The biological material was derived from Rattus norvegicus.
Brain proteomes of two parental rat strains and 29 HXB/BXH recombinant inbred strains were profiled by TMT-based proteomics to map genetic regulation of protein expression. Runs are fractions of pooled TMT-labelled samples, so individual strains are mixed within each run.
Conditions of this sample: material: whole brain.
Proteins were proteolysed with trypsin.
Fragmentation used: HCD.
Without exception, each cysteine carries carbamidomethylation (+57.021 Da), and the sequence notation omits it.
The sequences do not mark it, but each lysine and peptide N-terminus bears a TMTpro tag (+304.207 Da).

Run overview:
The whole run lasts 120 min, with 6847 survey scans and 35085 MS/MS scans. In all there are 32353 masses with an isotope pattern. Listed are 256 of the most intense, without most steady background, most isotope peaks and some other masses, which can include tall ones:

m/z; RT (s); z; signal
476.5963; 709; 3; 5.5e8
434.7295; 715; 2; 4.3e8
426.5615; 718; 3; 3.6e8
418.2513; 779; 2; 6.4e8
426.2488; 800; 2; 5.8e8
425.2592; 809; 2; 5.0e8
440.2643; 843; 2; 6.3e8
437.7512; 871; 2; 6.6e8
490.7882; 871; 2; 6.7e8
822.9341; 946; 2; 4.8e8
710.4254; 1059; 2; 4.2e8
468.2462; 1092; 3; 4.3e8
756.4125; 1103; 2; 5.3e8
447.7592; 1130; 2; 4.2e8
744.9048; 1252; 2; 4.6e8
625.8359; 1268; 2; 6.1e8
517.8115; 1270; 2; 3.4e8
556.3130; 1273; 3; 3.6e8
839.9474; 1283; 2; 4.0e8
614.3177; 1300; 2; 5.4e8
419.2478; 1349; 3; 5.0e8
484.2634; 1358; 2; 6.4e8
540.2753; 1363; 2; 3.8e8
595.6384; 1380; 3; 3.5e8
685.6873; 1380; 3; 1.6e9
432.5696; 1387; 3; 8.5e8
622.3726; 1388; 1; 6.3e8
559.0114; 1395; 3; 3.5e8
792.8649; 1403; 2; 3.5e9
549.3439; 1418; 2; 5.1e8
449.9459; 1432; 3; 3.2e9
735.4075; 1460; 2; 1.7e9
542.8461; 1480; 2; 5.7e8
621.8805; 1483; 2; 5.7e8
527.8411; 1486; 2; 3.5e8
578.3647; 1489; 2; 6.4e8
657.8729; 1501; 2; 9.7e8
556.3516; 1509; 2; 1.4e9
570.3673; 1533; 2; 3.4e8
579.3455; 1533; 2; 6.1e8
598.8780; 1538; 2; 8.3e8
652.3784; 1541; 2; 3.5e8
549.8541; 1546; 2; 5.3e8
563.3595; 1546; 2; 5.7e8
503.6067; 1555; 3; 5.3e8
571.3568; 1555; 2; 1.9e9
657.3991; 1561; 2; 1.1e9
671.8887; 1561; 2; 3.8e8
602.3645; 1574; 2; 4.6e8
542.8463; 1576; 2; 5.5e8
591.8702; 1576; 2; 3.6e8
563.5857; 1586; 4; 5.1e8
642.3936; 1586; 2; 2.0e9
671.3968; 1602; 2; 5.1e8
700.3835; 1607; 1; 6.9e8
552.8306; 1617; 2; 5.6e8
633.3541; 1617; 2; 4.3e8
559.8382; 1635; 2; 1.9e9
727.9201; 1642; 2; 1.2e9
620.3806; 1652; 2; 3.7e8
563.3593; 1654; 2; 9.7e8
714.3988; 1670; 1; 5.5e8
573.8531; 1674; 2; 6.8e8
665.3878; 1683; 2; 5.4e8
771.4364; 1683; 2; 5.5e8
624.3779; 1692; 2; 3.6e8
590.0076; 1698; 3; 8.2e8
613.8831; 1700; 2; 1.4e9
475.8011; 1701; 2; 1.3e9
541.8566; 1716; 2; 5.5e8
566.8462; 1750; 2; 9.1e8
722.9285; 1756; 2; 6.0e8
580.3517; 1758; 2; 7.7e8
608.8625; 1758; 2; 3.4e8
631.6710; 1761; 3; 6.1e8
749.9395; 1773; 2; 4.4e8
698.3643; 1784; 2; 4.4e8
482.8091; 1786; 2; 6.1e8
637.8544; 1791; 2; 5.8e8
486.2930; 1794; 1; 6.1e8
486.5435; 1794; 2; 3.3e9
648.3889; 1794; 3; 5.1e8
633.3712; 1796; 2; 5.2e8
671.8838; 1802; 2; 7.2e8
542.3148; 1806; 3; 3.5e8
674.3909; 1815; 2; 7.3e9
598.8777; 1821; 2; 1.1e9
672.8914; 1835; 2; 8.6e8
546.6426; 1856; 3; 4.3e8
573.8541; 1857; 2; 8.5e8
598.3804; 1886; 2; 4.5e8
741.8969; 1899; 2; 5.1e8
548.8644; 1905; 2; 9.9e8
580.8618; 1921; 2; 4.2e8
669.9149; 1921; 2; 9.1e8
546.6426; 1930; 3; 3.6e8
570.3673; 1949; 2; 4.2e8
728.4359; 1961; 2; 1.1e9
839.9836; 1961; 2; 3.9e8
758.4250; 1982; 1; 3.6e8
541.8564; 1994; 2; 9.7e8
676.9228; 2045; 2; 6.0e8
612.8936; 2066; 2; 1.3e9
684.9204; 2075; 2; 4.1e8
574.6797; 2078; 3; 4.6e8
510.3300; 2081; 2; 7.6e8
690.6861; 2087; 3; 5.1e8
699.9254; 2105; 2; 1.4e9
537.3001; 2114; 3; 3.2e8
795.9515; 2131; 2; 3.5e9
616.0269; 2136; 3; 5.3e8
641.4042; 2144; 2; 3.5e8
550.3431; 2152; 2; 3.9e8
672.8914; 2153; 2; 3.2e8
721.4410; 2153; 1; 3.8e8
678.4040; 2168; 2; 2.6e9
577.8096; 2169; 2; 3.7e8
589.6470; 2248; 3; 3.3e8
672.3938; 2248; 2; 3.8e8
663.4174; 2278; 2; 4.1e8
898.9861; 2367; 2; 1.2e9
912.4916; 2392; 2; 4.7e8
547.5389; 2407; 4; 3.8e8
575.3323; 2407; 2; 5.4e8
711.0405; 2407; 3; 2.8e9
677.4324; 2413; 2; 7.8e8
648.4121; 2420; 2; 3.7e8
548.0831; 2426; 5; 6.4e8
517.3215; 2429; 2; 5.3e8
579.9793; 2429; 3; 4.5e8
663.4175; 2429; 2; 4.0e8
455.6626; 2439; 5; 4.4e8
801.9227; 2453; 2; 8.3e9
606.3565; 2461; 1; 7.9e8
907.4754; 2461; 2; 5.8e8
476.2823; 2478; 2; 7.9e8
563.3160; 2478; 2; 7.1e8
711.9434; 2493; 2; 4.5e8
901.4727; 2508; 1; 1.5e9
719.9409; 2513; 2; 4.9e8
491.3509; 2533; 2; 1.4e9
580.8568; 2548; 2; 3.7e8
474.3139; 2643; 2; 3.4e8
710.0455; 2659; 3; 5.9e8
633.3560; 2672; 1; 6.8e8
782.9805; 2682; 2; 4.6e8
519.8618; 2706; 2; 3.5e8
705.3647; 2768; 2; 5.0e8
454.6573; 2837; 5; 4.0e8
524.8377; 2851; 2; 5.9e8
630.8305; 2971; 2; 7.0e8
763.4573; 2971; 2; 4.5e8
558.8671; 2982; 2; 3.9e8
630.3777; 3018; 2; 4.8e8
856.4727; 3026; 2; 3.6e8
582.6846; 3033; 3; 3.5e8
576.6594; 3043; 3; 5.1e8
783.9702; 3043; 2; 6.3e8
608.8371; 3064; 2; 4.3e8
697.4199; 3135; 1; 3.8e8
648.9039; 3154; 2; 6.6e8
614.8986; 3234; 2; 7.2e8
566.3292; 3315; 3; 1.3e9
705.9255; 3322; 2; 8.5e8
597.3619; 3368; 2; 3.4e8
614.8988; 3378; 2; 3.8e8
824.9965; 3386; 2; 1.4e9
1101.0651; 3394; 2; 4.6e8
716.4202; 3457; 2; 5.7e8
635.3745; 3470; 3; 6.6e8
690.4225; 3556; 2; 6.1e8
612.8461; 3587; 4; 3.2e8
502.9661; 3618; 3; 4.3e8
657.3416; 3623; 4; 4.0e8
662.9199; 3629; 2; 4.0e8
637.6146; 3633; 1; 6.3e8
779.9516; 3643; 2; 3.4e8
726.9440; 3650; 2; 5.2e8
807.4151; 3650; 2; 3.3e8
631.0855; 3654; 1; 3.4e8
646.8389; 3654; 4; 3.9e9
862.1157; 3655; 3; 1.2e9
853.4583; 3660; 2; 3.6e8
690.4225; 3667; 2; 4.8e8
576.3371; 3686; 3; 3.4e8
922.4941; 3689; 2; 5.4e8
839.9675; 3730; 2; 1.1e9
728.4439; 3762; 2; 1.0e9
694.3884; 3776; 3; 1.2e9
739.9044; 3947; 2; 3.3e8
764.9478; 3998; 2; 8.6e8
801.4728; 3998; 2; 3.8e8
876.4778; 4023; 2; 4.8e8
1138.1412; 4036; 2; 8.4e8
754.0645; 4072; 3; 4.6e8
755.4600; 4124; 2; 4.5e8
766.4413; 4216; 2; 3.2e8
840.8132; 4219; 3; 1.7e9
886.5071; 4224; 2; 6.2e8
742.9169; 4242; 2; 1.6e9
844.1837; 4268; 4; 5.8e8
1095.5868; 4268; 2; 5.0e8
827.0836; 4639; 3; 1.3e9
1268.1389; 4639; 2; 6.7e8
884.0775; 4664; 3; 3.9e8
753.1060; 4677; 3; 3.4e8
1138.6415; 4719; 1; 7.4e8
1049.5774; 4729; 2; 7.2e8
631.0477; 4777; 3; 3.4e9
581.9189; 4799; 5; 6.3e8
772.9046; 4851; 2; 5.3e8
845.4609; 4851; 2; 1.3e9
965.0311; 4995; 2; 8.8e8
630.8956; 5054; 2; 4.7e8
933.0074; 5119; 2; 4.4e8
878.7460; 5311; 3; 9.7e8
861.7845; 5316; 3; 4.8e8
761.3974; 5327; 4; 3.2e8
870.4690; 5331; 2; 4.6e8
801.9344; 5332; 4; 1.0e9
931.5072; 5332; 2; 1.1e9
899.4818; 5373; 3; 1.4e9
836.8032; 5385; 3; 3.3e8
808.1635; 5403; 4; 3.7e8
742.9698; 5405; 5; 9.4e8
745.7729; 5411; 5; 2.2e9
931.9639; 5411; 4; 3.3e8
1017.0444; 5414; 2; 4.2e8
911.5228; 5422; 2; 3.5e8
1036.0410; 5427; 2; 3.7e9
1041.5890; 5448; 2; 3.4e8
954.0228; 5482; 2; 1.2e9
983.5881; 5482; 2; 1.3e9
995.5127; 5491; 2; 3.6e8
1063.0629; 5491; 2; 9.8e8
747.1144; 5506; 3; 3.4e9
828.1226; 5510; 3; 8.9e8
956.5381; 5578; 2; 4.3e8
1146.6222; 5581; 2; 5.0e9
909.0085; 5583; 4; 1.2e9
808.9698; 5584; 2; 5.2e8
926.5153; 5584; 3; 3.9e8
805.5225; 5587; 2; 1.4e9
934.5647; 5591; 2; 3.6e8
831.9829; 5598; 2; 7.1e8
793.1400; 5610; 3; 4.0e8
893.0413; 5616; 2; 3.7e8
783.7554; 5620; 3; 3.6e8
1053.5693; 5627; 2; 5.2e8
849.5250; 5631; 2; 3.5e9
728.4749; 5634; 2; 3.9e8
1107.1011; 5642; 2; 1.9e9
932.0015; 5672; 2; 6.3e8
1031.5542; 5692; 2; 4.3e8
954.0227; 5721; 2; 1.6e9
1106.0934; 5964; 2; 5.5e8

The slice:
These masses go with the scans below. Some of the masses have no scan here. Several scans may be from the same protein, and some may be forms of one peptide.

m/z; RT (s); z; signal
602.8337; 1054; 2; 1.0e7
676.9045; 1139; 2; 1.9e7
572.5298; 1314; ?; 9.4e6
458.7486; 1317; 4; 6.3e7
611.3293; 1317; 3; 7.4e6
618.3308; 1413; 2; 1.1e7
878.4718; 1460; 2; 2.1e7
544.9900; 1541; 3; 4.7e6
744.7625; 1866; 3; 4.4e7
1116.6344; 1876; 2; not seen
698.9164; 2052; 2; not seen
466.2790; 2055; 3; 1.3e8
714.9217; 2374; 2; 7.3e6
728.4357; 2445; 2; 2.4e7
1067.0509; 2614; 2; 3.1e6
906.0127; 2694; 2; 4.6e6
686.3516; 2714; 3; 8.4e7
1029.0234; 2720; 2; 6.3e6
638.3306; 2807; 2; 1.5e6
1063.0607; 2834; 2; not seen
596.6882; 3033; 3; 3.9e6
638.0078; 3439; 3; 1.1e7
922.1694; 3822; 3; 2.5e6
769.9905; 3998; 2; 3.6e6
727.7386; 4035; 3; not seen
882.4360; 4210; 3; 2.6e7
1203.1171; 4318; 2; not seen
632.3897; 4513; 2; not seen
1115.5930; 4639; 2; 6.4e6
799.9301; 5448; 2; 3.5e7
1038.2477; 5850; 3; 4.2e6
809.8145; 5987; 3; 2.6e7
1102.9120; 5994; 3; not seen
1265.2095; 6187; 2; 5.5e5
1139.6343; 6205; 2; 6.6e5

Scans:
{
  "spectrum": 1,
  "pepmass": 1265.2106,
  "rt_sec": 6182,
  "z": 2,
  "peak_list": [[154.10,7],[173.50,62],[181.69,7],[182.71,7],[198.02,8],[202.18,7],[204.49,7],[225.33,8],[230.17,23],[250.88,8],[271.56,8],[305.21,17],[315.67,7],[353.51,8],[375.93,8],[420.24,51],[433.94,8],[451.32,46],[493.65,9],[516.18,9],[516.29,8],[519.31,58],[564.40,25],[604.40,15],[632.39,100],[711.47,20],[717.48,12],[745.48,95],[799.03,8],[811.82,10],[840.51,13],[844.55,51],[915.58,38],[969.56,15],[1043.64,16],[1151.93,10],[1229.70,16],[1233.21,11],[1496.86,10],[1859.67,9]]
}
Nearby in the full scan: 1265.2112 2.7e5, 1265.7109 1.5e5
Assigned peaks: 451.32 (y1); 564.40 (y2); 711.47 (y3); 840.51 (y4); 969.56 (y5); 420.24 (b1); 519.31 (b2); 632.39 (b3); 745.48 (b4); 844.55 (b5); 915.58 (b6); 1043.64 (b7); 1229.70 (b9); 1496.86 (b12-CH4SO); 604.40 (a3); 717.48 (a4); 1233.21 (parent-CH4SO^2+); 305.21 (intact tag)
Candidates, best first:
* DVLLVAQGEM(ox)ALEEFLK	0.99

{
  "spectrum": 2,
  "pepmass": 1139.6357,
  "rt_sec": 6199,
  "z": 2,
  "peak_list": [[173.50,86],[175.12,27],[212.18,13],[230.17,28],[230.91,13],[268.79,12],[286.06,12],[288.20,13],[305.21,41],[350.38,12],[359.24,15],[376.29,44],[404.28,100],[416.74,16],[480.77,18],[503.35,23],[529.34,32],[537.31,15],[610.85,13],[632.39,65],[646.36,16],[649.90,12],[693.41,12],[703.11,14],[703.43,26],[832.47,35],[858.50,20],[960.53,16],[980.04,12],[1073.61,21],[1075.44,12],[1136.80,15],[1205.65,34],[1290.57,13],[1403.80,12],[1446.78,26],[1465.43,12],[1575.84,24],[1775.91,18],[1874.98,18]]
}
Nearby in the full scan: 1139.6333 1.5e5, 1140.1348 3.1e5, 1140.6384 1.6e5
Assigned peaks: 175.12 (y1); 288.20 (y2); 359.24 (y3); 529.34 (y5); 858.50 (y8); 1205.65 (y11); 1446.78 (y13); 1575.84 (y14); 1775.91 (y16); 1874.98 (y17); 404.28 (b1); 503.35 (b2); 632.39 (b3); 703.43 (b4); 832.47 (b5); 960.53 (b6); 1073.61 (b7); 376.29 (a1); 305.21 (intact tag)
Candidates, best first:
* VVEAEQLFAEVTEVAALR	0.99

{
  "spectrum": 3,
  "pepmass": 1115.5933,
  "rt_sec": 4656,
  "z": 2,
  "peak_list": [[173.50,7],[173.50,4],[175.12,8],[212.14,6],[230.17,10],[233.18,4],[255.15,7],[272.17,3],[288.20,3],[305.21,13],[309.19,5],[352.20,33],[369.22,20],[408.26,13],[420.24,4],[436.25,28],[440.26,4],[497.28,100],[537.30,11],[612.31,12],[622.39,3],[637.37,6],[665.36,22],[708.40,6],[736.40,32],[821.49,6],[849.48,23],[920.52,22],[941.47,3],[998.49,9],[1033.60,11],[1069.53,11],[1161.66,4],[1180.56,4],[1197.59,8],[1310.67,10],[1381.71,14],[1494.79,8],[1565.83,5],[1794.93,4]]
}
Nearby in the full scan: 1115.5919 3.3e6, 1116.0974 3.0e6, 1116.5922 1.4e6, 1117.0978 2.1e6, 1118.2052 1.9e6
Assigned peaks: 175.12 (y1); 272.17 (y2); 369.22 (y3); 440.26 (y4); 497.28 (y5); 612.31 (y6); 941.47 (y9); 998.49 (y10); 1069.53 (y11); 1197.59 (y12); 1310.67 (y13); 1381.71 (y14); 1494.79 (y15); 1565.83 (y16); 1794.93 (y18); 436.25 (b1); 537.30 (b2); 665.36 (b3); 736.40 (b4); 849.48 (b5); 920.52 (b6); 1033.60 (b7); 1161.66 (b8); 255.15 (y2-NH3); 352.20 (y3-NH3); 1180.56 (y12-NH3); 408.26 (a1); 637.37 (a3); 708.40 (a4); 821.49 (a5); 305.21 (intact tag)
Candidates, best first:
* MTQALALQAGSLEDGAPPR	0.99

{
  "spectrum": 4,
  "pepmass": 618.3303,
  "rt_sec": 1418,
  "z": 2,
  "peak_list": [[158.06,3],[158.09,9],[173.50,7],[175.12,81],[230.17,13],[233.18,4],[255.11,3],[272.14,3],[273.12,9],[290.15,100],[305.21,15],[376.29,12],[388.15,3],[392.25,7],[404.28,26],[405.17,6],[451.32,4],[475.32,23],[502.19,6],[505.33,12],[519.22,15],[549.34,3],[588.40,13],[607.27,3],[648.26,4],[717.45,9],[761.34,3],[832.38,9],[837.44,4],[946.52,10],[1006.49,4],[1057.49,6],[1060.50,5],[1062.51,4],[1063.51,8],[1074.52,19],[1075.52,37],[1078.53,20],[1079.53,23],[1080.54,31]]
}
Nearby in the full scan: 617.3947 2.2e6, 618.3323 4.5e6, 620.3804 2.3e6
Assigned peaks: 175.12 (y1); 290.15 (y2); 405.17 (y3); 519.22 (y4); 648.26 (y5); 761.34 (y6); 832.38 (y7); 404.28 (b1); 475.32 (b2); 588.40 (b3); 717.45 (b4); 946.52 (b6); 158.09 (y1-NH3); 272.14 (y2-H2O); 273.12 (y2-NH3); 388.15 (y3-NH3); 502.19 (y4-NH3); 376.29 (a1); 305.21 (intact tag)
Candidates, best first:
* VALENDDR	0.99

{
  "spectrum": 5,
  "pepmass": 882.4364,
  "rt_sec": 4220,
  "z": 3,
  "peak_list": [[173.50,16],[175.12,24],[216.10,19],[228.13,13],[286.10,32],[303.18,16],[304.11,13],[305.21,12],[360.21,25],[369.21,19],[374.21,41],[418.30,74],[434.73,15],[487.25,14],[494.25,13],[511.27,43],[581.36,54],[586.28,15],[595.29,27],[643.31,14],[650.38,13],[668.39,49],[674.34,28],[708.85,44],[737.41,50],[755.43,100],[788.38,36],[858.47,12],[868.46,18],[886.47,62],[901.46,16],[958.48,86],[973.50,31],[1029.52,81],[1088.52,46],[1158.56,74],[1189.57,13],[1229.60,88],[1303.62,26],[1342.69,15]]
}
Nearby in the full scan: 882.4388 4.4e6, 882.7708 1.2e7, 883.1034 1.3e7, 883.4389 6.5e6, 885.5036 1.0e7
Assigned peaks: 175.12 (y1); 303.18 (y2); 374.21 (y3); 511.27 (y4); 674.34 (y5); 788.38 (y6); 901.46 (y7); 958.48 (y8); 1029.52 (y9); 1158.56 (y10); 1229.60 (y11); 1342.69 (y12); 418.30 (b1); 581.36 (b2); 668.39 (b3); 755.43 (b4); 886.47 (b5); 973.50 (b6); 1088.52 (b7); 1189.57 (b8); 1303.62 (b9); 494.25 (y4-NH3); 650.38 (b3-H2O); 737.41 (b4-H2O); 868.46 (b5-H2O); 858.47 (a5); 216.10 (internal-TN); 228.13 (internal-NL); 286.10 (internal-SDT-H2O); 304.11 (internal-SDT); 305.21 (intact tag)
Candidates, best first:
* LYSSMSDTNLAEAGLNYHAQR	0.99

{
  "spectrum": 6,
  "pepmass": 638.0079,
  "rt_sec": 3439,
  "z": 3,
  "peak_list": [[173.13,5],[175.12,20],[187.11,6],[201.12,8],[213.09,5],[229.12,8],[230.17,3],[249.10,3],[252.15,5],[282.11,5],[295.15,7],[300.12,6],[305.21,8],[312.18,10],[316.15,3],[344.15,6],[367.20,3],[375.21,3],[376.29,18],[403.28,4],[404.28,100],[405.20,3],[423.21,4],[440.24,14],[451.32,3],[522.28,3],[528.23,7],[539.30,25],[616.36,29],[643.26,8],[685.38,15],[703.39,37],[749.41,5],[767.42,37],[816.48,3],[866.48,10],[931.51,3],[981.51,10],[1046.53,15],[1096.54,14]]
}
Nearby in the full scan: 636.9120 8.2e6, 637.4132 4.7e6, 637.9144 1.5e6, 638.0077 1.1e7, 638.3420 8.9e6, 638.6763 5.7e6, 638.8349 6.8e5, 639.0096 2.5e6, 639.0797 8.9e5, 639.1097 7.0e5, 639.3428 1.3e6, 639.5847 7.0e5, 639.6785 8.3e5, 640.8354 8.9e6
Assigned peaks: 175.12 (y1); 312.18 (y2); 440.24 (y3); 539.30 (y4); 767.42 (y6); 866.48 (y7); 981.51 (y8); 1096.54 (y9); 404.28 (b1); 616.36 (b3); 703.39 (b4); 816.48 (b5); 931.51 (b6); 1046.53 (b7); 295.15 (y2-NH3); 423.21 (y3-NH3); 522.28 (y4-NH3); 749.41 (y6-H2O); 375.21 (y6-H2O^2+); 685.38 (b4-H2O); 376.29 (a1); 173.13 (internal-SL-CO); 201.12 (internal-SL); 213.09 (internal-PD); 229.12 (internal-LD); 282.11 (internal-PDS-H2O); 300.12 (internal-PDS); 316.15 (internal-DSL); 344.15 (internal-LDD); 528.23 (internal-PDSLD); 643.26 (internal-PDSLDD); 305.21 (intact tag)
Candidates, best first:
* VPDSLDDVEVVQHR	0.99

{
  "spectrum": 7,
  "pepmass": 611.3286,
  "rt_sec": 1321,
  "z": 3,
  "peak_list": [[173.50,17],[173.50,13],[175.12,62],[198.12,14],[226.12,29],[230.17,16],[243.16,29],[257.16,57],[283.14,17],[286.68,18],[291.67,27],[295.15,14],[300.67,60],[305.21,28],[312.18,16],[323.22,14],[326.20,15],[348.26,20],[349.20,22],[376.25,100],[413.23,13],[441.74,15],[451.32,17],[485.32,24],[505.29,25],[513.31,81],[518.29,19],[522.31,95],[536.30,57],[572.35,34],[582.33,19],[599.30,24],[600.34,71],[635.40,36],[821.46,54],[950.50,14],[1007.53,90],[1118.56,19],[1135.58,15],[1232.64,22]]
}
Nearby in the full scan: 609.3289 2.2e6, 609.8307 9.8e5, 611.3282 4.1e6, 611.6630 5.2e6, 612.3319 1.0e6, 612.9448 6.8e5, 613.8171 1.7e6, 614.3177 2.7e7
Assigned peaks: 175.12 (y1); 312.18 (y2); 522.31 (y4); 635.40 (y5); 821.46 (y7); 950.50 (y8); 1007.53 (y9); 1135.58 (y10); 1232.64 (y11); 376.25 (b1); 513.31 (b2); 257.16 (b2^2+); 600.34 (b3); 300.67 (b3^2+); 349.20 (b4^2+); 413.23 (b5^2+); 441.74 (b6^2+); 599.30 (b9^2+); 295.15 (y2-NH3); 505.29 (y4-NH3); 1118.56 (y10-NH3); 582.33 (b3-H2O); 291.67 (b3-H2O^2+); 348.26 (a1); 485.32 (a2); 572.35 (a3); 198.12 (internal-PQ-CO); 226.12 (internal-PQ); 283.14 (internal-PQG); 305.21 (intact tag)
Candidates, best first:
* AHSPQGEGEIPLHR	0.99

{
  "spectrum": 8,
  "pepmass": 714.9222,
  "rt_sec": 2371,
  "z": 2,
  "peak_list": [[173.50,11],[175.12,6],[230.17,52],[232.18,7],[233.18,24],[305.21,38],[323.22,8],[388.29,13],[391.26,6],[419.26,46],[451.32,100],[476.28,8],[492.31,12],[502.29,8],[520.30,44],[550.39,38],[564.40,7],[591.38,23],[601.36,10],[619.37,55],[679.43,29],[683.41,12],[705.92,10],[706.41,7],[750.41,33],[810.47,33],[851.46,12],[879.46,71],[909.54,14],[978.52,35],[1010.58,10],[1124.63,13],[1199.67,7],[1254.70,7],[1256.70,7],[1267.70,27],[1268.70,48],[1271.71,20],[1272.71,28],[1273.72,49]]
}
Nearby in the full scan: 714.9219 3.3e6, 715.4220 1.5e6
Assigned peaks: 451.32 (y1); 550.39 (y2); 679.43 (y3); 810.47 (y4); 909.54 (y5); 1010.58 (y6); 419.26 (b1); 520.30 (b2); 619.37 (b3); 750.41 (b4); 879.46 (b5); 978.52 (b6); 502.29 (b2-H2O); 601.36 (b3-H2O); 391.26 (a1); 492.31 (a2); 591.38 (a3); 851.46 (a5); 705.92 (parent-H2O^2+); 706.41 (parent-NH3^2+); 305.21 (intact tag)
Candidates, best first:
* NTVMEVK	0.99

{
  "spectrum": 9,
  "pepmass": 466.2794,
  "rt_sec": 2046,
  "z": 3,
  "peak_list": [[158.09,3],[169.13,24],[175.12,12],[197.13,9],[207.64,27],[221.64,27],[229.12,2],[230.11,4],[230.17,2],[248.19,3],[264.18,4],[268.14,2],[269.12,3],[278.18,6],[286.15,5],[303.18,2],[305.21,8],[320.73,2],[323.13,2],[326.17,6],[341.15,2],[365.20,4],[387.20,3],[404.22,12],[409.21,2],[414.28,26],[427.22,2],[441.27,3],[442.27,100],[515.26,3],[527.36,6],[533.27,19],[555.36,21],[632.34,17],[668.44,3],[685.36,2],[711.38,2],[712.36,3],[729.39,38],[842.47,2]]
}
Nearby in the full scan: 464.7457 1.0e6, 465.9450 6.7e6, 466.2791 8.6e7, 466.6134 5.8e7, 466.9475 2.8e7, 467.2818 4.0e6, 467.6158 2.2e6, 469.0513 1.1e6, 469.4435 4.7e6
Assigned peaks: 175.12 (y1); 303.18 (y2); 404.22 (y3); 533.27 (y4); 632.34 (y5); 729.39 (y6); 365.20 (y6^2+); 842.47 (y7); 442.27 (b1); 221.64 (b1^2+); 555.36 (b2); 278.18 (b2^2+); 668.44 (b3); 158.09 (y1-NH3); 286.15 (y2-NH3); 387.20 (y3-NH3); 515.26 (y4-H2O); 711.38 (y6-H2O); 712.36 (y6-NH3); 414.28 (a1); 527.36 (a2); 169.13 (internal-PV-CO); 197.13 (internal-PV); 229.12 (internal-VE); 230.11 (internal-TQ); 326.17 (internal-PVE); 427.22 (internal-PVET); 305.21 (intact tag)
Candidates, best first:
* HLLPVETQR	0.99

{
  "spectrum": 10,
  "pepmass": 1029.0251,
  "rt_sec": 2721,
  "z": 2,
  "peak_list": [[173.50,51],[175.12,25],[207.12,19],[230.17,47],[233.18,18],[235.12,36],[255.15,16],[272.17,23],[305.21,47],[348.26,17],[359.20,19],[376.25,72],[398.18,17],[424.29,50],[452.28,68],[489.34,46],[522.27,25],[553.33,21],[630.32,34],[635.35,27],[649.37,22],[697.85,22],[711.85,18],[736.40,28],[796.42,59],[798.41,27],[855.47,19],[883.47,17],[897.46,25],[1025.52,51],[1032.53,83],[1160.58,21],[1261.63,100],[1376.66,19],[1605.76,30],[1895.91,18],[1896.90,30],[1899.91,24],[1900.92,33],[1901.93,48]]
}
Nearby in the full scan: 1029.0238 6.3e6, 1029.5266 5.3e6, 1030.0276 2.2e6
Assigned peaks: 175.12 (y1); 272.17 (y2); 359.20 (y3); 522.27 (y4); 635.35 (y5); 798.41 (y6); 1032.53 (y8); 1160.58 (y9); 1261.63 (y10); 1376.66 (y11); 1605.76 (y13); 452.28 (b1); 553.33 (b2); 796.42 (b4); 897.46 (b5); 1025.52 (b6); 630.32 (b8^2+); 711.85 (b9^2+); 255.15 (y2-NH3); 424.29 (a1); 207.12 (internal-PH-CO); 235.12 (internal-PH); 398.18 (internal-PHY); 305.21 (intact tag)
Candidates, best first:
* FTQDTQPHYIYSPR	0.99

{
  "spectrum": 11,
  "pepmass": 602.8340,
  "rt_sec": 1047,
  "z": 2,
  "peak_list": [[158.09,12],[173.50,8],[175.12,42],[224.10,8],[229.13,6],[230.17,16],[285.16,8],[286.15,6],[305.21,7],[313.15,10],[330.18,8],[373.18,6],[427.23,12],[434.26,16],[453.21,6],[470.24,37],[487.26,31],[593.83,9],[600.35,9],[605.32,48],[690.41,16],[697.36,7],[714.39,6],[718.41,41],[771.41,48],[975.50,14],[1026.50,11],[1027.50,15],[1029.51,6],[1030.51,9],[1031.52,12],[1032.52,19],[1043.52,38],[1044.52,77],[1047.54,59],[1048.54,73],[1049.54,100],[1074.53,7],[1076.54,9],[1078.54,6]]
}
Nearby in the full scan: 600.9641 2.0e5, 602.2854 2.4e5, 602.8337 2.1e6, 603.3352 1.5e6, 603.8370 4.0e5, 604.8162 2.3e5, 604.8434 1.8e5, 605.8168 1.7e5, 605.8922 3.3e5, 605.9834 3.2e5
Assigned peaks: 175.12 (y1); 487.26 (y5); 600.35 (y6); 714.39 (y7); 771.41 (y8); 434.26 (b1); 605.32 (b3); 718.41 (b4); 158.09 (y1-NH3); 229.13 (y2-NH3); 286.15 (y3-NH3); 373.18 (y4-NH3); 470.24 (y5-NH3); 697.36 (y7-NH3); 690.41 (a4); 593.83 (parent-H2O^2+); 285.16 (internal-GNL); 313.15 (internal-PSGA); 305.21 (intact tag)
Candidates, best first:
* EGNLPSGAR	0.99

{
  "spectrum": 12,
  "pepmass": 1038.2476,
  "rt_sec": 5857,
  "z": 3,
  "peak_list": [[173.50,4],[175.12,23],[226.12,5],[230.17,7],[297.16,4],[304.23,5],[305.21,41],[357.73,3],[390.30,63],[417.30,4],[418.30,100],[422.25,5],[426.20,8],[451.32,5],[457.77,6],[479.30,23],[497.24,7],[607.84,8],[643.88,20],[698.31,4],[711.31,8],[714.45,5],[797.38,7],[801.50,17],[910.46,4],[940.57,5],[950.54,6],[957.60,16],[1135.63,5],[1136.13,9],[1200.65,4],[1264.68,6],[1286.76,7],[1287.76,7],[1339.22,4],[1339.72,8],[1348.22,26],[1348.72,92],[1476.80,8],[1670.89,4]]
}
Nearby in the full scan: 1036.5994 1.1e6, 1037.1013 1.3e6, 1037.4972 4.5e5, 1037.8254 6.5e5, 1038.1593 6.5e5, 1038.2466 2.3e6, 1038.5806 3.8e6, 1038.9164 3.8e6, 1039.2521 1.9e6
Assigned peaks: 175.12 (y1); 801.50 (y7); 957.60 (y8); 479.30 (y8^2+); 1286.76 (y11); 643.88 (y11^2+); 1135.63 (y21^2+); 1348.22 (y26^2+); 418.30 (b1); 714.45 (b5); 940.57 (y8-NH3); 1339.22 (y26-H2O^2+); 1339.72 (y26-NH3^2+); 390.30 (a1); 226.12 (internal-PAG); 297.16 (internal-PAGA); 426.20 (internal-PAGAE); 497.24 (internal-PAGAEA); 305.21 (intact tag); 1136.13 (y21^2+ 13C); 1287.76 (y11 13C)
Candidates, best first:
* IPAGAEASNVLVGEVDTLDRPIVAFVR	0.90

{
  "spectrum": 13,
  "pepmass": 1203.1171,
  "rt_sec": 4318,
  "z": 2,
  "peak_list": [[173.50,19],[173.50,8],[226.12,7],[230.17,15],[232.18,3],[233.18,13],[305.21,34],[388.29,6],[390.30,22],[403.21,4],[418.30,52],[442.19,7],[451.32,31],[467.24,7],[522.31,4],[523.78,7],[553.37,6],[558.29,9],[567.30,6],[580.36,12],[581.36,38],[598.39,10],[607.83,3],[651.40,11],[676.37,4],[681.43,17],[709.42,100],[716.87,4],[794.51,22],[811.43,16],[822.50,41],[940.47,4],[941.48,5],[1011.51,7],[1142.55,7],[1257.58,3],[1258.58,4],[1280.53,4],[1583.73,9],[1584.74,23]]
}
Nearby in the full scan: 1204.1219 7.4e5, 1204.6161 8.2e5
Assigned peaks: 451.32 (y1); 580.36 (y2); 651.40 (y3); 811.43 (y4); 940.47 (y5); 1011.51 (y6); 1142.55 (y7); 1257.58 (y8); 1583.73 (y11); 418.30 (b1); 581.36 (b2); 709.42 (b3); 822.50 (b4); 390.30 (a1); 553.37 (a2); 681.43 (a3); 794.51 (a4); 226.12 (internal-PQ); 442.19 (internal-PQTD); 305.21 (intact tag); 1258.58 (y8 13C)
Candidates, best first:
* LYQIPQTDMAECAEK	0.99

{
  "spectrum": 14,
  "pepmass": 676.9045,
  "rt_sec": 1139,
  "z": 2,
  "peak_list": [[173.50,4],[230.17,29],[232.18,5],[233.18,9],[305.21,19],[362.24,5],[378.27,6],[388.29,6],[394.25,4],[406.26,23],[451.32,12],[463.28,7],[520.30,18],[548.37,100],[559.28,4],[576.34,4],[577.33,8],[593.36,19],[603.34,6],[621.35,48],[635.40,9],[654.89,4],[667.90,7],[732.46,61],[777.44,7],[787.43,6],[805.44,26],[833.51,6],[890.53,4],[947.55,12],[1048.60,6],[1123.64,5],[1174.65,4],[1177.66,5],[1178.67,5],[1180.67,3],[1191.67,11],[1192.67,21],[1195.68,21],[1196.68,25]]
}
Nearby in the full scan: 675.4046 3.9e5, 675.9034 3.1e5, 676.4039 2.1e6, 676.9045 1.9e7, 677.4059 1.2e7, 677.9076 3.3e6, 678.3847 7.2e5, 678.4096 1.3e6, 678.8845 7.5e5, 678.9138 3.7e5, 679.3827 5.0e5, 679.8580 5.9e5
Assigned peaks: 451.32 (y1); 548.37 (y2); 635.40 (y3); 732.46 (y4); 833.51 (y5); 890.53 (y6); 947.55 (y7); 406.26 (b1); 463.28 (b2); 520.30 (b3); 621.35 (b4); 805.44 (b6); 603.34 (b4-H2O); 787.43 (b6-H2O); 378.27 (a1); 593.36 (a4); 777.44 (a6); 667.90 (parent-H2O^2+); 305.21 (intact tag)
Candidates, best first:
* TGGTPSPK	0.99

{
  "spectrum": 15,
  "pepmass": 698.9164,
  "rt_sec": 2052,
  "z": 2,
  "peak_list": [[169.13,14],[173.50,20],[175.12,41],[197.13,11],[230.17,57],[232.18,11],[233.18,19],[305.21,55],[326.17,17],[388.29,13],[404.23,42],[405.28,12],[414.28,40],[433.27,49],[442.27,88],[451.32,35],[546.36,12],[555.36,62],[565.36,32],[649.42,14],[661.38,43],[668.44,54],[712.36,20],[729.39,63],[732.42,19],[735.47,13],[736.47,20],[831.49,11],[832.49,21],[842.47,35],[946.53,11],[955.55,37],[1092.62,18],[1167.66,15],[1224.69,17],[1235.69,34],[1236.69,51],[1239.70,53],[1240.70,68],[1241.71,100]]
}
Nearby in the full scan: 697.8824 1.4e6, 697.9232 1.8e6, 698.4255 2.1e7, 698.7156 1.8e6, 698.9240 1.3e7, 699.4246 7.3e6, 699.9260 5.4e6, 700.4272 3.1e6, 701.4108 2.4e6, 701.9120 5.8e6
Same neutral mass as scan 9, at another charge and at about the same time. Shared peaks include scan 9's b1, b2, b3, y1, y3, y6 and y7.
Assigned peaks: 175.12 (y1); 404.23 (y3); 729.39 (y6); 842.47 (y7); 955.55 (y8); 442.27 (b1); 555.36 (b2); 668.44 (b3); 712.36 (y6-NH3); 414.28 (a1); 326.17 (internal-PVE); 305.21 (intact tag)
Candidates, best first:
* HLLPVETQR	0.99

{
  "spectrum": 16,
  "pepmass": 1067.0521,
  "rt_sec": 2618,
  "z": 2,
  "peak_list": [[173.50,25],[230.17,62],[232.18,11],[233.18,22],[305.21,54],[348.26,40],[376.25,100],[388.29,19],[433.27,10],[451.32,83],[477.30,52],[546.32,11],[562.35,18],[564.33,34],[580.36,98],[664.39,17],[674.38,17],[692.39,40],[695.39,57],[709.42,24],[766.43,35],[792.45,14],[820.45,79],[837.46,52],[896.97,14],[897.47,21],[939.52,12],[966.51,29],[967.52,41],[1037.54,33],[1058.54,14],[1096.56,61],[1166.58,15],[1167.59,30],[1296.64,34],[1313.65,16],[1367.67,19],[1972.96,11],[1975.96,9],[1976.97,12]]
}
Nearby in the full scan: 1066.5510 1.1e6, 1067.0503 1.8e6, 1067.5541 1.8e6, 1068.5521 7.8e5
Assigned peaks: 451.32 (y1); 580.36 (y2); 695.39 (y3); 766.43 (y4); 837.46 (y5); 966.51 (y6); 1037.54 (y7); 1166.58 (y8); 1313.65 (y9); 376.25 (b1); 477.30 (b2); 564.33 (b3); 692.39 (b4); 820.45 (b5); 967.52 (b6); 1096.56 (b7); 1167.59 (b8); 1296.64 (b9); 1367.67 (b10); 562.35 (y2-H2O); 546.32 (b3-H2O); 674.38 (b4-H2O); 348.26 (a1); 664.39 (a4); 792.45 (a5); 939.52 (a6); 1058.54 (parent-NH3^2+); 305.21 (intact tag)
Candidates, best first:
* ATSQQFEAEAADEK	0.99

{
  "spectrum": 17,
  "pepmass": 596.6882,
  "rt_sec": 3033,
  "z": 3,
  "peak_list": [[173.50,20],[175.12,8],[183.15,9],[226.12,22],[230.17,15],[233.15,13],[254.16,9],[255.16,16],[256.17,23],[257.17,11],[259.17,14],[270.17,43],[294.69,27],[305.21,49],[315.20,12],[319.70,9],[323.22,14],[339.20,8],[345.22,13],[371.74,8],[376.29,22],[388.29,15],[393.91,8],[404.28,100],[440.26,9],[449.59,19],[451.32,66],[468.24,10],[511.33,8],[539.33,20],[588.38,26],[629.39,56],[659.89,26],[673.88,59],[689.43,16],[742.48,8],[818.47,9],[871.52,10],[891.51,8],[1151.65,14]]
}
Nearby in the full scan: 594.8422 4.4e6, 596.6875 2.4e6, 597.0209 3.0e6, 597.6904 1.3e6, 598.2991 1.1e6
Assigned peaks: 451.32 (y1); 588.38 (y2); 294.69 (y2^2+); 689.43 (y3); 345.22 (y3^2+); 818.47 (y4); 404.28 (b1); 629.39 (b3); 742.48 (b4); 871.52 (b5); 376.29 (a1); 226.12 (internal-PQ); 339.20 (internal-PQI); 468.24 (internal-PQIE); 305.21 (intact tag)
Candidates, best first:
* VPQIEVETHK	0.99

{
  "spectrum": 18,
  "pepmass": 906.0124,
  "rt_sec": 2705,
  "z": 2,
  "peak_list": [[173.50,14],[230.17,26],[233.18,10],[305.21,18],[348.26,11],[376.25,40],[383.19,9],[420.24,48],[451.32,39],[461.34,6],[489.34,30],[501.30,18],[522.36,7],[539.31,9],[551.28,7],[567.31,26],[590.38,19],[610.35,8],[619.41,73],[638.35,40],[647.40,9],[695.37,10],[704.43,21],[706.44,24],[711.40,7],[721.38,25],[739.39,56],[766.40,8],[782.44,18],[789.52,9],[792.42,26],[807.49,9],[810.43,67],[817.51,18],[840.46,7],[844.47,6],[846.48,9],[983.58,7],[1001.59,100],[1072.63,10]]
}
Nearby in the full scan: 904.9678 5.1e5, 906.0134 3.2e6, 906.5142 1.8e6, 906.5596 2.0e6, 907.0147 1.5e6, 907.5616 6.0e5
Assigned peaks: 451.32 (y1); 522.36 (y2); 619.41 (y3); 706.44 (y4); 807.49 (y5); 1001.59 (y7); 501.30 (y7^2+); 1072.63 (y8); 420.24 (b1); 567.31 (b2); 638.35 (b3); 739.39 (b4); 810.43 (b5); 983.58 (y7-H2O); 721.38 (b4-H2O); 792.42 (b5-H2O); 539.31 (a2); 610.35 (a3); 711.40 (a4); 782.44 (a5); 383.19 (internal-PPTS); 551.28 (internal-PPTSPA); 305.21 (intact tag)
Candidates, best first:
* DFATAPPTSPAK	0.99

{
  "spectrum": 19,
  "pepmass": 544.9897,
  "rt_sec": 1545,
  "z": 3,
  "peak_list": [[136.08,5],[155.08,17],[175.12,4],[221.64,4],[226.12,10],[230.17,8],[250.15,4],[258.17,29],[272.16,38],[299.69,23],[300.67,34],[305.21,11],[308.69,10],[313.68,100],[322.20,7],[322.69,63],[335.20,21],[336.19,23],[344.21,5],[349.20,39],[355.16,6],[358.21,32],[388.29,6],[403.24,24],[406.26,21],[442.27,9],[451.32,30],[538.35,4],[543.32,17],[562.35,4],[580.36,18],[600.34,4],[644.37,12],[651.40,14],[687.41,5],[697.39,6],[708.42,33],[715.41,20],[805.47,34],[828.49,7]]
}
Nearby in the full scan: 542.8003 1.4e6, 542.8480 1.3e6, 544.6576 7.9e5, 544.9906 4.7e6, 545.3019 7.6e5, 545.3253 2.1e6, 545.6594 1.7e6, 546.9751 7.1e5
Assigned peaks: 451.32 (y1); 580.36 (y2); 651.40 (y3); 708.42 (y4); 805.47 (y5); 403.24 (y5^2+); 406.26 (b1); 543.32 (b2); 272.16 (b2^2+); 644.37 (b3); 322.69 (b3^2+); 715.41 (b4); 358.21 (b4^2+); 828.49 (b5); 562.35 (y2-H2O); 313.68 (b3-H2O^2+); 697.39 (b4-H2O); 349.20 (b4-H2O^2+); 687.41 (a4); 155.08 (internal-PG); 226.12 (internal-PGA); 355.16 (internal-PGAE); 305.21 (intact tag)
Candidates, best first:
* THTALPGAEK	0.99

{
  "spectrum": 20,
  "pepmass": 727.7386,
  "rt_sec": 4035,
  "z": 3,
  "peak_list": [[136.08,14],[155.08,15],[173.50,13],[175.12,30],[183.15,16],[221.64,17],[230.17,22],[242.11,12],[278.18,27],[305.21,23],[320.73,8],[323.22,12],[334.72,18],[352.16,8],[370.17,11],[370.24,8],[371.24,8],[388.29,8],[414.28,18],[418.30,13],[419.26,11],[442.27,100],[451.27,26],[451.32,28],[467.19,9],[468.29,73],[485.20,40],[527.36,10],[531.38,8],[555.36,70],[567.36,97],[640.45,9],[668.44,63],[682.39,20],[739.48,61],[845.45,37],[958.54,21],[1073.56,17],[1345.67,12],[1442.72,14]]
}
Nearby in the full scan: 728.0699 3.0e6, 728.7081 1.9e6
Assigned peaks: 175.12 (y1); 371.24 (y3); 468.29 (y4); 567.36 (y5); 682.39 (y6); 845.45 (y7); 958.54 (y8); 1073.56 (y9); 1345.67 (y12); 1442.72 (y13); 442.27 (b1); 221.64 (b1^2+); 555.36 (b2); 278.18 (b2^2+); 668.44 (b3); 334.72 (b3^2+); 739.48 (b4); 370.24 (b4^2+); 451.27 (y4-NH3); 414.28 (a1); 527.36 (a2); 640.45 (a3); 155.08 (internal-PG); 242.11 (internal-PGS); 370.17 (internal-PGSQ); 485.20 (internal-PGSQD); 136.08 (imm. Y); 305.21 (intact tag)
Candidates, best first:
* HLLAPGSQDIYDVPPVR	0.99

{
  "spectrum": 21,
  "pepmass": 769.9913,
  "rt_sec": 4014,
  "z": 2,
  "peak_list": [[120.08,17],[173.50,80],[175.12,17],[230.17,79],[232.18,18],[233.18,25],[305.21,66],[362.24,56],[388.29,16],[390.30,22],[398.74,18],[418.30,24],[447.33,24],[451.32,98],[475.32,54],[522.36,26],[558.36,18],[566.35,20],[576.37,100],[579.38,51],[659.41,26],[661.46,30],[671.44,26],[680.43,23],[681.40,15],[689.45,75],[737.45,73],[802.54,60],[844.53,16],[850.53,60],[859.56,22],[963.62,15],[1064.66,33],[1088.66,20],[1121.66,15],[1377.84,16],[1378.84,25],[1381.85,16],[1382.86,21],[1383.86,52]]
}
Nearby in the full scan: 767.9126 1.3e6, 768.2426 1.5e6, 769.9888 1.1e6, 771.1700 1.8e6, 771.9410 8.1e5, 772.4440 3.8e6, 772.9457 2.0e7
Assigned peaks: 451.32 (y1); 579.38 (y2); 680.43 (y3); 850.53 (y5); 963.62 (y6); 418.30 (b1); 576.37 (b3); 689.45 (b4); 859.56 (b6); 1088.66 (b8); 558.36 (b3-H2O); 671.44 (b4-H2O); 390.30 (a1); 661.46 (a4); 305.21 (intact tag)
Candidates, best first:
* LASLGLTQK	0.70
* LASLLGTQK	0.25
The order of two neighbouring residues is in doubt.

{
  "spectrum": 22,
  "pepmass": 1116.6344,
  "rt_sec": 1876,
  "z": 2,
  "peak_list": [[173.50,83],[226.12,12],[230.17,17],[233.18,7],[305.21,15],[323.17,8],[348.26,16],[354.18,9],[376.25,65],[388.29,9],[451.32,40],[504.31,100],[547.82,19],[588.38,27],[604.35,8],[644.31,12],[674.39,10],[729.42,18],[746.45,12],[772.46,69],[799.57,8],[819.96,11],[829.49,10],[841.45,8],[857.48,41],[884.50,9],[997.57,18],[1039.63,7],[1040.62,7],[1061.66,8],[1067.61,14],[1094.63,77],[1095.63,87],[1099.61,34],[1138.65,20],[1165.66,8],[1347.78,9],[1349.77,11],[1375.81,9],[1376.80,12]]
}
Assigned peaks: 451.32 (y1); 588.38 (y2); 772.46 (y4); 997.57 (y6); 1094.63 (y7); 547.82 (y7^2+); 1165.66 (y8); 1375.81 (y10); 376.25 (b1); 504.31 (b2); 729.42 (b4); 857.48 (b5); 1067.61 (b7); 1138.65 (b8); 348.26 (a1); 829.49 (a5); 226.12 (internal-QP); 323.17 (internal-PPQ); 354.18 (internal-QPQ); 604.35 (internal-PLAPPQ); 644.31 (internal-PPQPSH); 305.21 (intact tag); 1095.63 (y7 13C); 1376.80 (y10 13C)
Candidates, best first:
* AQPQQPLAPPQPSHK	0.90

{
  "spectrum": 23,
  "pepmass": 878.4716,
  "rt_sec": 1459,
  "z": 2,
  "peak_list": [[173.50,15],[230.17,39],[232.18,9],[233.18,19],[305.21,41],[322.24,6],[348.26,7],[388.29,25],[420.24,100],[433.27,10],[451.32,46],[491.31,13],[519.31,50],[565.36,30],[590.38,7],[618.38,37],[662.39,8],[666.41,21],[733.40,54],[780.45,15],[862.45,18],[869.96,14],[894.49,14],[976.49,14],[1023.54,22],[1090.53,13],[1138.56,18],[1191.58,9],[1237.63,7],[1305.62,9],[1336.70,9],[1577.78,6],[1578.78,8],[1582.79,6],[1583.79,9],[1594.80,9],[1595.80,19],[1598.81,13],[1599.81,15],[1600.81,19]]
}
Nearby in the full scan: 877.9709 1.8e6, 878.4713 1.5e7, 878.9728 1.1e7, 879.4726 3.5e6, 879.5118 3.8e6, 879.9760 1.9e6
Assigned peaks: 451.32 (y1); 565.36 (y2); 666.41 (y3); 780.45 (y4); 894.49 (y5); 1023.54 (y6); 1138.56 (y7); 1237.63 (y8); 1336.70 (y9); 420.24 (b1); 519.31 (b2); 618.38 (b3); 733.40 (b4); 862.45 (b5); 976.49 (b6); 1090.53 (b7); 1191.58 (b8); 1305.62 (b9); 491.31 (a2); 590.38 (a3); 869.96 (parent-NH3^2+); 305.21 (intact tag)
Candidates, best first:
* DVVDENNTNK	0.99

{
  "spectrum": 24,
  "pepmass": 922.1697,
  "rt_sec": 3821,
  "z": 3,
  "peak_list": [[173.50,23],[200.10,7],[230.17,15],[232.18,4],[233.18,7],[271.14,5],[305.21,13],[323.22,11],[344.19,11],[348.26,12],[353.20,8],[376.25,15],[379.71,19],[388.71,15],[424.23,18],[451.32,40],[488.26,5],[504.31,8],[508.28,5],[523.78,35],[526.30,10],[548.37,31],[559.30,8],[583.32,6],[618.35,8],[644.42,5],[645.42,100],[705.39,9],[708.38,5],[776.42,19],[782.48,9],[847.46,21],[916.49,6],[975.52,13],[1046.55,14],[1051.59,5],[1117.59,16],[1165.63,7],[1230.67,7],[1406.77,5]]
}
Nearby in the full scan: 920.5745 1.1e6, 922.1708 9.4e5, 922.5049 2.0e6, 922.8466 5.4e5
Assigned peaks: 451.32 (y1); 548.37 (y2); 645.42 (y3); 323.22 (y3^2+); 782.48 (y4); 1051.59 (y7); 526.30 (y7^2+); 1165.63 (y8); 583.32 (y8^2+); 1406.77 (y11); 376.25 (b1); 504.31 (b2); 618.35 (b3); 705.39 (b4); 776.42 (b5); 847.46 (b6); 975.52 (b7); 1046.55 (b8); 1117.59 (b9); 1230.67 (b10); 348.26 (a1); 916.49 (parent-NH3^3+); 200.10 (internal-AQ); 271.14 (internal-AAQ); 305.21 (intact tag)
Candidates, best first:
* AQNSAAQAAIQGALNGPDHPPK	0.99

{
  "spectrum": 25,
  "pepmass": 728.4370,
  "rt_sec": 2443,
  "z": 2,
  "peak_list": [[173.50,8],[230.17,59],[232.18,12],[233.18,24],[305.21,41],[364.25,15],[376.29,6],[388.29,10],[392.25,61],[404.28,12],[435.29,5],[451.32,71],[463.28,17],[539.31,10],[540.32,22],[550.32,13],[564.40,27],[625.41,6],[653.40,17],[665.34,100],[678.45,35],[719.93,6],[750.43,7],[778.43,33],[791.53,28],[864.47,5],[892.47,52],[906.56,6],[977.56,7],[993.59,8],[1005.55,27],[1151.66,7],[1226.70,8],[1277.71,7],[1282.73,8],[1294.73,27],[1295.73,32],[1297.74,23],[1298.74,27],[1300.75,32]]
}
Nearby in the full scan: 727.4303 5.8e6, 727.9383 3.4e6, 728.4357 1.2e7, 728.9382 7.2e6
Assigned peaks: 451.32 (y1); 564.40 (y2); 678.45 (y3); 791.53 (y4); 906.56 (y5); 993.59 (y6); 392.25 (b1); 463.28 (b2); 550.32 (b3); 665.34 (b4); 778.43 (b5); 892.47 (b6); 1005.55 (b7); 364.25 (a1); 435.29 (a2); 750.43 (a5); 864.47 (a6); 977.56 (a7); 719.93 (parent-NH3^2+); 305.21 (intact tag)
Candidates, best first:
* SASDINLK	0.99

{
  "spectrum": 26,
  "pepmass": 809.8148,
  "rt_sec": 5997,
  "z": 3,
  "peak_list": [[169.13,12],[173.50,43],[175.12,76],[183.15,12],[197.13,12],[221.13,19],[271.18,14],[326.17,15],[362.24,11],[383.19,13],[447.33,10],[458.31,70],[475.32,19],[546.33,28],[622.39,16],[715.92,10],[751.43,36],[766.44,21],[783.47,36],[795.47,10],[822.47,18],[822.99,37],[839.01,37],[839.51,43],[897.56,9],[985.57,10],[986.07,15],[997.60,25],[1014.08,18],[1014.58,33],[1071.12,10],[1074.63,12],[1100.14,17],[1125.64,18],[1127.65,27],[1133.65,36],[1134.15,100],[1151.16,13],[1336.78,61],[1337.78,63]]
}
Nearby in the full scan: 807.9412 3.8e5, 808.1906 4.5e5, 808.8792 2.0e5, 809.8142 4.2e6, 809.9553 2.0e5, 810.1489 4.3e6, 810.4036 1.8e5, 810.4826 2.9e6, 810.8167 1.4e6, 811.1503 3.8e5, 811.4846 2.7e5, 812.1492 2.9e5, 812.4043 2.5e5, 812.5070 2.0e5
Assigned peaks: 175.12 (y1); 458.31 (y4); 783.47 (y7); 997.60 (y9); 1336.78 (y12); 839.01 (y15^2+); 362.24 (b1); 475.32 (b2); 622.39 (b3); 751.43 (b4); 822.47 (b5); 546.33 (b7^2+); 715.92 (b10^2+); 766.44 (b11^2+); 822.99 (b12^2+); 985.57 (b15^2+); 1014.08 (b16^2+); 271.18 (y2-NH3); 1074.63 (b7-NH3); 447.33 (a2); 169.13 (internal-PV-CO); 197.13 (internal-PV); 326.17 (internal-PVE); 383.19 (internal-PVEG); 839.51 (y15^2+ 13C); 986.07 (b15^2+ 13C); 1014.58 (b16^2+ 13C); 1337.78 (y12 13C)
Candidates, best first:
* GIFEALRPLETLPVEGLIR	0.99

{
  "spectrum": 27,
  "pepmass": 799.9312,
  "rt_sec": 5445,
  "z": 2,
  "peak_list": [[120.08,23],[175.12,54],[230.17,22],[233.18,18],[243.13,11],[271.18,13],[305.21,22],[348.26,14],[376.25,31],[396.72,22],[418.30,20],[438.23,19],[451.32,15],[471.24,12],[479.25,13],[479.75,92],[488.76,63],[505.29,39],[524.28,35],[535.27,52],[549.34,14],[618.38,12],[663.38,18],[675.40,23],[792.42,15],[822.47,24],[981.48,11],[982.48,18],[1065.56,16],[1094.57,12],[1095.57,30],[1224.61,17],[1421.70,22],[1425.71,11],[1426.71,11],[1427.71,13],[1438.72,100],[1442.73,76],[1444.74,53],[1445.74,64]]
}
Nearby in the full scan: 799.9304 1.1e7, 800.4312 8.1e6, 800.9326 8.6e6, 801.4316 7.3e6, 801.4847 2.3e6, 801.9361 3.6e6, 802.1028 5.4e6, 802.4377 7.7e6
Assigned peaks: 175.12 (y1); 535.27 (y4); 981.48 (y8); 1094.57 (y9); 376.25 (b1); 505.29 (b2); 618.38 (b3); 675.40 (b4); 822.47 (b5); 271.18 (y2-NH3); 348.26 (a1); 120.08 (imm. F); 305.21 (intact tag)
Candidates, best first:
* AELGFLESCLR	0.99

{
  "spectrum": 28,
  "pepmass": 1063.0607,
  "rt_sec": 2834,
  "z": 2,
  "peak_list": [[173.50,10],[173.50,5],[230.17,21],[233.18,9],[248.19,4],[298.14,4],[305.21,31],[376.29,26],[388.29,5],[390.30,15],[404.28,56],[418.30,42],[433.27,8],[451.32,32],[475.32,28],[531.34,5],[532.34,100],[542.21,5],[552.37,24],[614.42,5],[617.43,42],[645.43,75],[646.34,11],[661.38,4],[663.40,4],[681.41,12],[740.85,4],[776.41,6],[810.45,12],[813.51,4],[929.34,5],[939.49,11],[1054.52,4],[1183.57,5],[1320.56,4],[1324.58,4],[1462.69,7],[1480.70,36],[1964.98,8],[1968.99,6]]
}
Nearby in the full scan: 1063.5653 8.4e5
Assigned peaks: 451.32 (y1); 552.37 (y2); 681.41 (y3); 810.45 (y4); 939.49 (y5); 1054.52 (y6); 1183.57 (y7); 1480.70 (y10); 740.85 (y10^2+); 404.28 (b1); 475.32 (b2); 532.34 (b3); 645.43 (b4); 813.51 (b6); 663.40 (y3-H2O); 1462.69 (y10-H2O); 376.29 (a1); 617.43 (a4); 298.14 (internal-PAE); 542.21 (internal-PAEED); 305.21 (intact tag)
Candidates, best first:
* VAGIPAEEDEEETK	0.99

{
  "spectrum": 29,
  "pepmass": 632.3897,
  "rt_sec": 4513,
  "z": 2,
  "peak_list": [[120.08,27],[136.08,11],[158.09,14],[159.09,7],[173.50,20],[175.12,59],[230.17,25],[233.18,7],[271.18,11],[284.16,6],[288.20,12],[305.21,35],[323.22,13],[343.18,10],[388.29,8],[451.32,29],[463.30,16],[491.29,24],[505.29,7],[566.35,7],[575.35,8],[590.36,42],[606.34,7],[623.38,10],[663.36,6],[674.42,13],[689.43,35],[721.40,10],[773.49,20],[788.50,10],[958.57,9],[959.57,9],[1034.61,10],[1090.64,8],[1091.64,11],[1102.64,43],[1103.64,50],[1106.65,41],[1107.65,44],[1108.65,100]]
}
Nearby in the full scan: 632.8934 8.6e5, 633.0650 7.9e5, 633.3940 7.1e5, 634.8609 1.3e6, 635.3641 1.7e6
Assigned peaks: 175.12 (y1); 288.20 (y2); 575.35 (y5); 674.42 (y6); 773.49 (y7); 491.29 (b1); 590.36 (b2); 689.43 (b3); 788.50 (b4); 158.09 (y1-NH3); 271.18 (y2-NH3); 958.57 (b6-H2O); 463.30 (a1); 623.38 (parent-H2O^2+); 159.09 (imm. W); 305.21 (intact tag); 959.57 (b6-H2O 13C)
Candidates, best first:
* WVVVSTLR	0.99

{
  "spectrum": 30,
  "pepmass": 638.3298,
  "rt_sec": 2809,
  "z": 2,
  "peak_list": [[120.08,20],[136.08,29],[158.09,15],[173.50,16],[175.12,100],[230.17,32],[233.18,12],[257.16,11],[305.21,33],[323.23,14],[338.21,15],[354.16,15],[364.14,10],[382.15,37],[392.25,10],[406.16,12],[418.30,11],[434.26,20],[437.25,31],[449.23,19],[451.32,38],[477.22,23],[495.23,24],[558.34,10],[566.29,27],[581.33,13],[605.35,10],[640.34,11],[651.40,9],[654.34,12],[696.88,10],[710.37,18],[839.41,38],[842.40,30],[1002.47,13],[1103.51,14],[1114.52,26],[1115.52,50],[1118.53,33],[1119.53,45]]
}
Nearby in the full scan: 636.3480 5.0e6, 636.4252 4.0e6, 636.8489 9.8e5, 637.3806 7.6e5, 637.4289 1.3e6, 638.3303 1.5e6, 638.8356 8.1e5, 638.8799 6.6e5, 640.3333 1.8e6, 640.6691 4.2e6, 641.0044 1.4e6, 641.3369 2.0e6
Assigned peaks: 175.12 (y1); 437.25 (y3); 566.29 (y4); 842.40 (y6); 434.26 (b1); 581.33 (b2); 710.37 (b3); 839.41 (b4); 1002.47 (b5); 158.09 (y1-NH3); 257.16 (y2-NH3); 406.16 (internal-FEE); 120.08 (imm. F); 136.08 (imm. Y); 305.21 (intact tag)
Candidates, best first:
* EFEEYVR	0.99

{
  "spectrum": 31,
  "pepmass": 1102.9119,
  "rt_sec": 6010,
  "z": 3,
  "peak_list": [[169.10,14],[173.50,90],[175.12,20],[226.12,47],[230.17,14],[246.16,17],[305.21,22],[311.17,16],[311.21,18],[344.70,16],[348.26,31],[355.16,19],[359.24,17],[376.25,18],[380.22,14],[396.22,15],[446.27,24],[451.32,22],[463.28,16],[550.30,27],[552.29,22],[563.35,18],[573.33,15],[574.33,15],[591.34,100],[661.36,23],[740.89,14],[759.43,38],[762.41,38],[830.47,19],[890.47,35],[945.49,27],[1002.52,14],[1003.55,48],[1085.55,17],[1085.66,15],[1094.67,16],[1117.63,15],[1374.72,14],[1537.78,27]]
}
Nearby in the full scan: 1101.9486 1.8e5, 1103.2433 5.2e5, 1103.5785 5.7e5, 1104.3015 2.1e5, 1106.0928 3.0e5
Assigned peaks: 175.12 (y1); 246.16 (y2); 359.24 (y3); 446.27 (y4); 574.33 (y5); 661.36 (y6); 762.41 (y7); 890.47 (y8); 1003.55 (y9); 1374.72 (y12); 1537.78 (y13); 376.25 (b1); 463.28 (b2); 591.34 (b3); 759.43 (b5); 830.47 (b6); 945.49 (b7); 1002.52 (b8); 573.33 (b3-H2O); 1085.55 (b9-H2O); 348.26 (a1); 563.35 (a3); 169.10 (internal-PA); 226.12 (internal-QP); 355.16 (internal-PAAD); 396.22 (internal-PAGLG); 305.21 (intact tag)
Candidates, best first:
* ASQPAADGTPAGLGATVYEEILQTSQSIAR	0.99

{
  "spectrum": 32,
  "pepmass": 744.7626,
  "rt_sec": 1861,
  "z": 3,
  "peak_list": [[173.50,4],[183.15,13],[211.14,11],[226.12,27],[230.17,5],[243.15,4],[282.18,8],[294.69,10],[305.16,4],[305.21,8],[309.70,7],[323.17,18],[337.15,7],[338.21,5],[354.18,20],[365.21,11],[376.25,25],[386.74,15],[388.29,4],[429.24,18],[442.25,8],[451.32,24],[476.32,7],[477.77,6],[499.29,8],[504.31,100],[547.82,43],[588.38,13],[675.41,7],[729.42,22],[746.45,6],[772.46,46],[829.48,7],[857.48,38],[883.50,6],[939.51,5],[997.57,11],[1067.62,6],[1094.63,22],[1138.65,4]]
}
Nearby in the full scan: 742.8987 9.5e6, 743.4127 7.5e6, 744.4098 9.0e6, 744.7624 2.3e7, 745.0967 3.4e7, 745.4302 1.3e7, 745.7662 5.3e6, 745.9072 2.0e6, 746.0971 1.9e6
The same neutral mass as scan 22, at another charge and at about the same time. Shared peaks include scan 22's b7, b8, y1, y2, y4, y6, y7 and y7^2+.
Assigned peaks: 451.32 (y1); 588.38 (y2); 294.69 (y2^2+); 675.41 (y3); 338.21 (y3^2+); 772.46 (y4); 386.74 (y4^2+); 997.57 (y6); 499.29 (y6^2+); 1094.63 (y7); 547.82 (y7^2+); 376.25 (b1); 504.31 (b2); 729.42 (b4); 857.48 (b5); 1067.62 (b7); 1138.65 (b8); 883.50 (y5-NH3); 442.25 (y5-NH3^2+); 476.32 (a2); 829.48 (a5); 183.15 (internal-PL-CO); 211.14 (internal-PL); 226.12 (internal-QP); 282.18 (internal-PLA); 323.17 (internal-PPQ); 354.18 (internal-QPQ); 305.21 (intact tag)
Candidates, best first:
* AQPQQPLAPPQPSHK	0.99

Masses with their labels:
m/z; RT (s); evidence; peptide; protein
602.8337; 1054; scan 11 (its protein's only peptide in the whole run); EGNLPSGAR; Dgkq (rests on one peptide)
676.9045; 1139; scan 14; TGGTPSPK; Bsn
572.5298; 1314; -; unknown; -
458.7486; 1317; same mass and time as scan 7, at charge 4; AHSPQGEGEIPLHR; Shank3
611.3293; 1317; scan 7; AHSPQGEGEIPLHR; Shank3
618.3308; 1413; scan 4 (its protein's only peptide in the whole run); VALENDDR; Atxn2 (rests on one peptide)
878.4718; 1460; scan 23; DVVDENNTNK; Nf1
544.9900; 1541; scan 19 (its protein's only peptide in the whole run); THTALPGAEK; Zfp703 (rests on one peptide)
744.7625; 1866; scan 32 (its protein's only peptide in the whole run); AQPQQPLAPPQPSHK; Rapgef2 (rests on one peptide)
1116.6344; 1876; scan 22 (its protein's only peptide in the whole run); AQPQQPLAPPQPSHK; Rapgef2 (rests on one peptide)
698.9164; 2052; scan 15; HLLPVETQR; Dync1h1
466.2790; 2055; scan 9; HLLPVETQR; Dync1h1
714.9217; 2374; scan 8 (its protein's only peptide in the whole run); NTVMEVK; Wdr33 (rests on one peptide)
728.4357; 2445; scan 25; SASDINLK; Shank3
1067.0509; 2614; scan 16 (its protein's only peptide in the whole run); ATSQQFEAEAADEK; Ttc33 (rests on one peptide)
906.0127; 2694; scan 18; DFATAPPTSPAK; Atg2b
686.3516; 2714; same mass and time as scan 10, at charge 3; FTQDTQPHYIYSPR; Dync1h1
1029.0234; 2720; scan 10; FTQDTQPHYIYSPR; Dync1h1
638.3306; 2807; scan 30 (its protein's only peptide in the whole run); EFEEYVR; Rnf112 (rests on one peptide)
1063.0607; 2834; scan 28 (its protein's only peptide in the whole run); VAGIPAEEDEEETK; Coil (rests on one peptide)
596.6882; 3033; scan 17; VPQIEVETHK; Dync1h1
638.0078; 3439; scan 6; VPDSLDDVEVVQHR; Sptbn4
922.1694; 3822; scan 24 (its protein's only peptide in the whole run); AQNSAAQAAIQGALNGPDHPPK; Nav3 (rests on one peptide)
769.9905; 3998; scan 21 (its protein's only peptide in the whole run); LASLGLTQK (uncertain); Qrich2, if the peptide is right (rests on one peptide)
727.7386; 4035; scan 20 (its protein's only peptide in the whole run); HLLAPGSQDIYDVPPVR; Bcar1 (rests on one peptide)
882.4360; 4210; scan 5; LYSSMSDTNLAEAGLNYHAQR; Bsn
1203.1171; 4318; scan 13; LYQIPQTDMAECAEK; a variant or close relative of Nf1
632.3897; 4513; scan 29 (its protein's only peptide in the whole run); WVVVSTLR; Bcas3 (rests on one peptide)
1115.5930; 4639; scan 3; MTQALALQAGSLEDGAPPR; Ppfia3
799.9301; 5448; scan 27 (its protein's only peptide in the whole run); AELGFLESCLR; Rabggta (rests on one peptide)
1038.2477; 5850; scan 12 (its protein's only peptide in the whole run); IPAGAEASNVLVGEVDTLDRPIVAFVR; Slc4a8 (rests on one peptide)
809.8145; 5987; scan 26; GIFEALRPLETLPVEGLIR; Dync1h1
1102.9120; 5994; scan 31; ASQPAADGTPAGLGATVYEEILQTSQSIAR; Bsn
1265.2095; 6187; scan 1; DVLLVAQGEM(ox)ALEEFLK; Dync1h1
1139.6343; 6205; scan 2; VVEAEQLFAEVTEVAALR; Sptbn4

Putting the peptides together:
- Scans 1, 9, 10, 15, 17 and 26: 5 peptides of Cytoplasmic dynein 1 heavy chain 1 (Dync1h1, P38650). These scans cover residues 1446-1462, 1557-1565, 2550-2559, 2782-2795 and 2803-2821 of its 4644 residues.
- Scans 2 and 6: 2 peptides of Spectrin, beta, non-erythrocytic 4 (Sptbn4, A0A0G2K677). These scans cover residues 900-917 and 953-966 of its 2609 residues.
- Scans 5, 14 and 31: 3 peptides of Protein bassoon (Bsn, O88778). These scans cover residues 429-436, 1236-1265 and 1973-1993 of its 3938 residues.
- Scans 7 and 25: 2 peptides of SH3 and multiple ankyrin repeat domains protein 3 (Shank3, Q9JLU4). These scans cover residues 373-380 and 480-493 of its 1740 residues.
- Scans 13 and 23: 2 peptides of Neurofibromin (Nf1, P97526) or of its close relatives.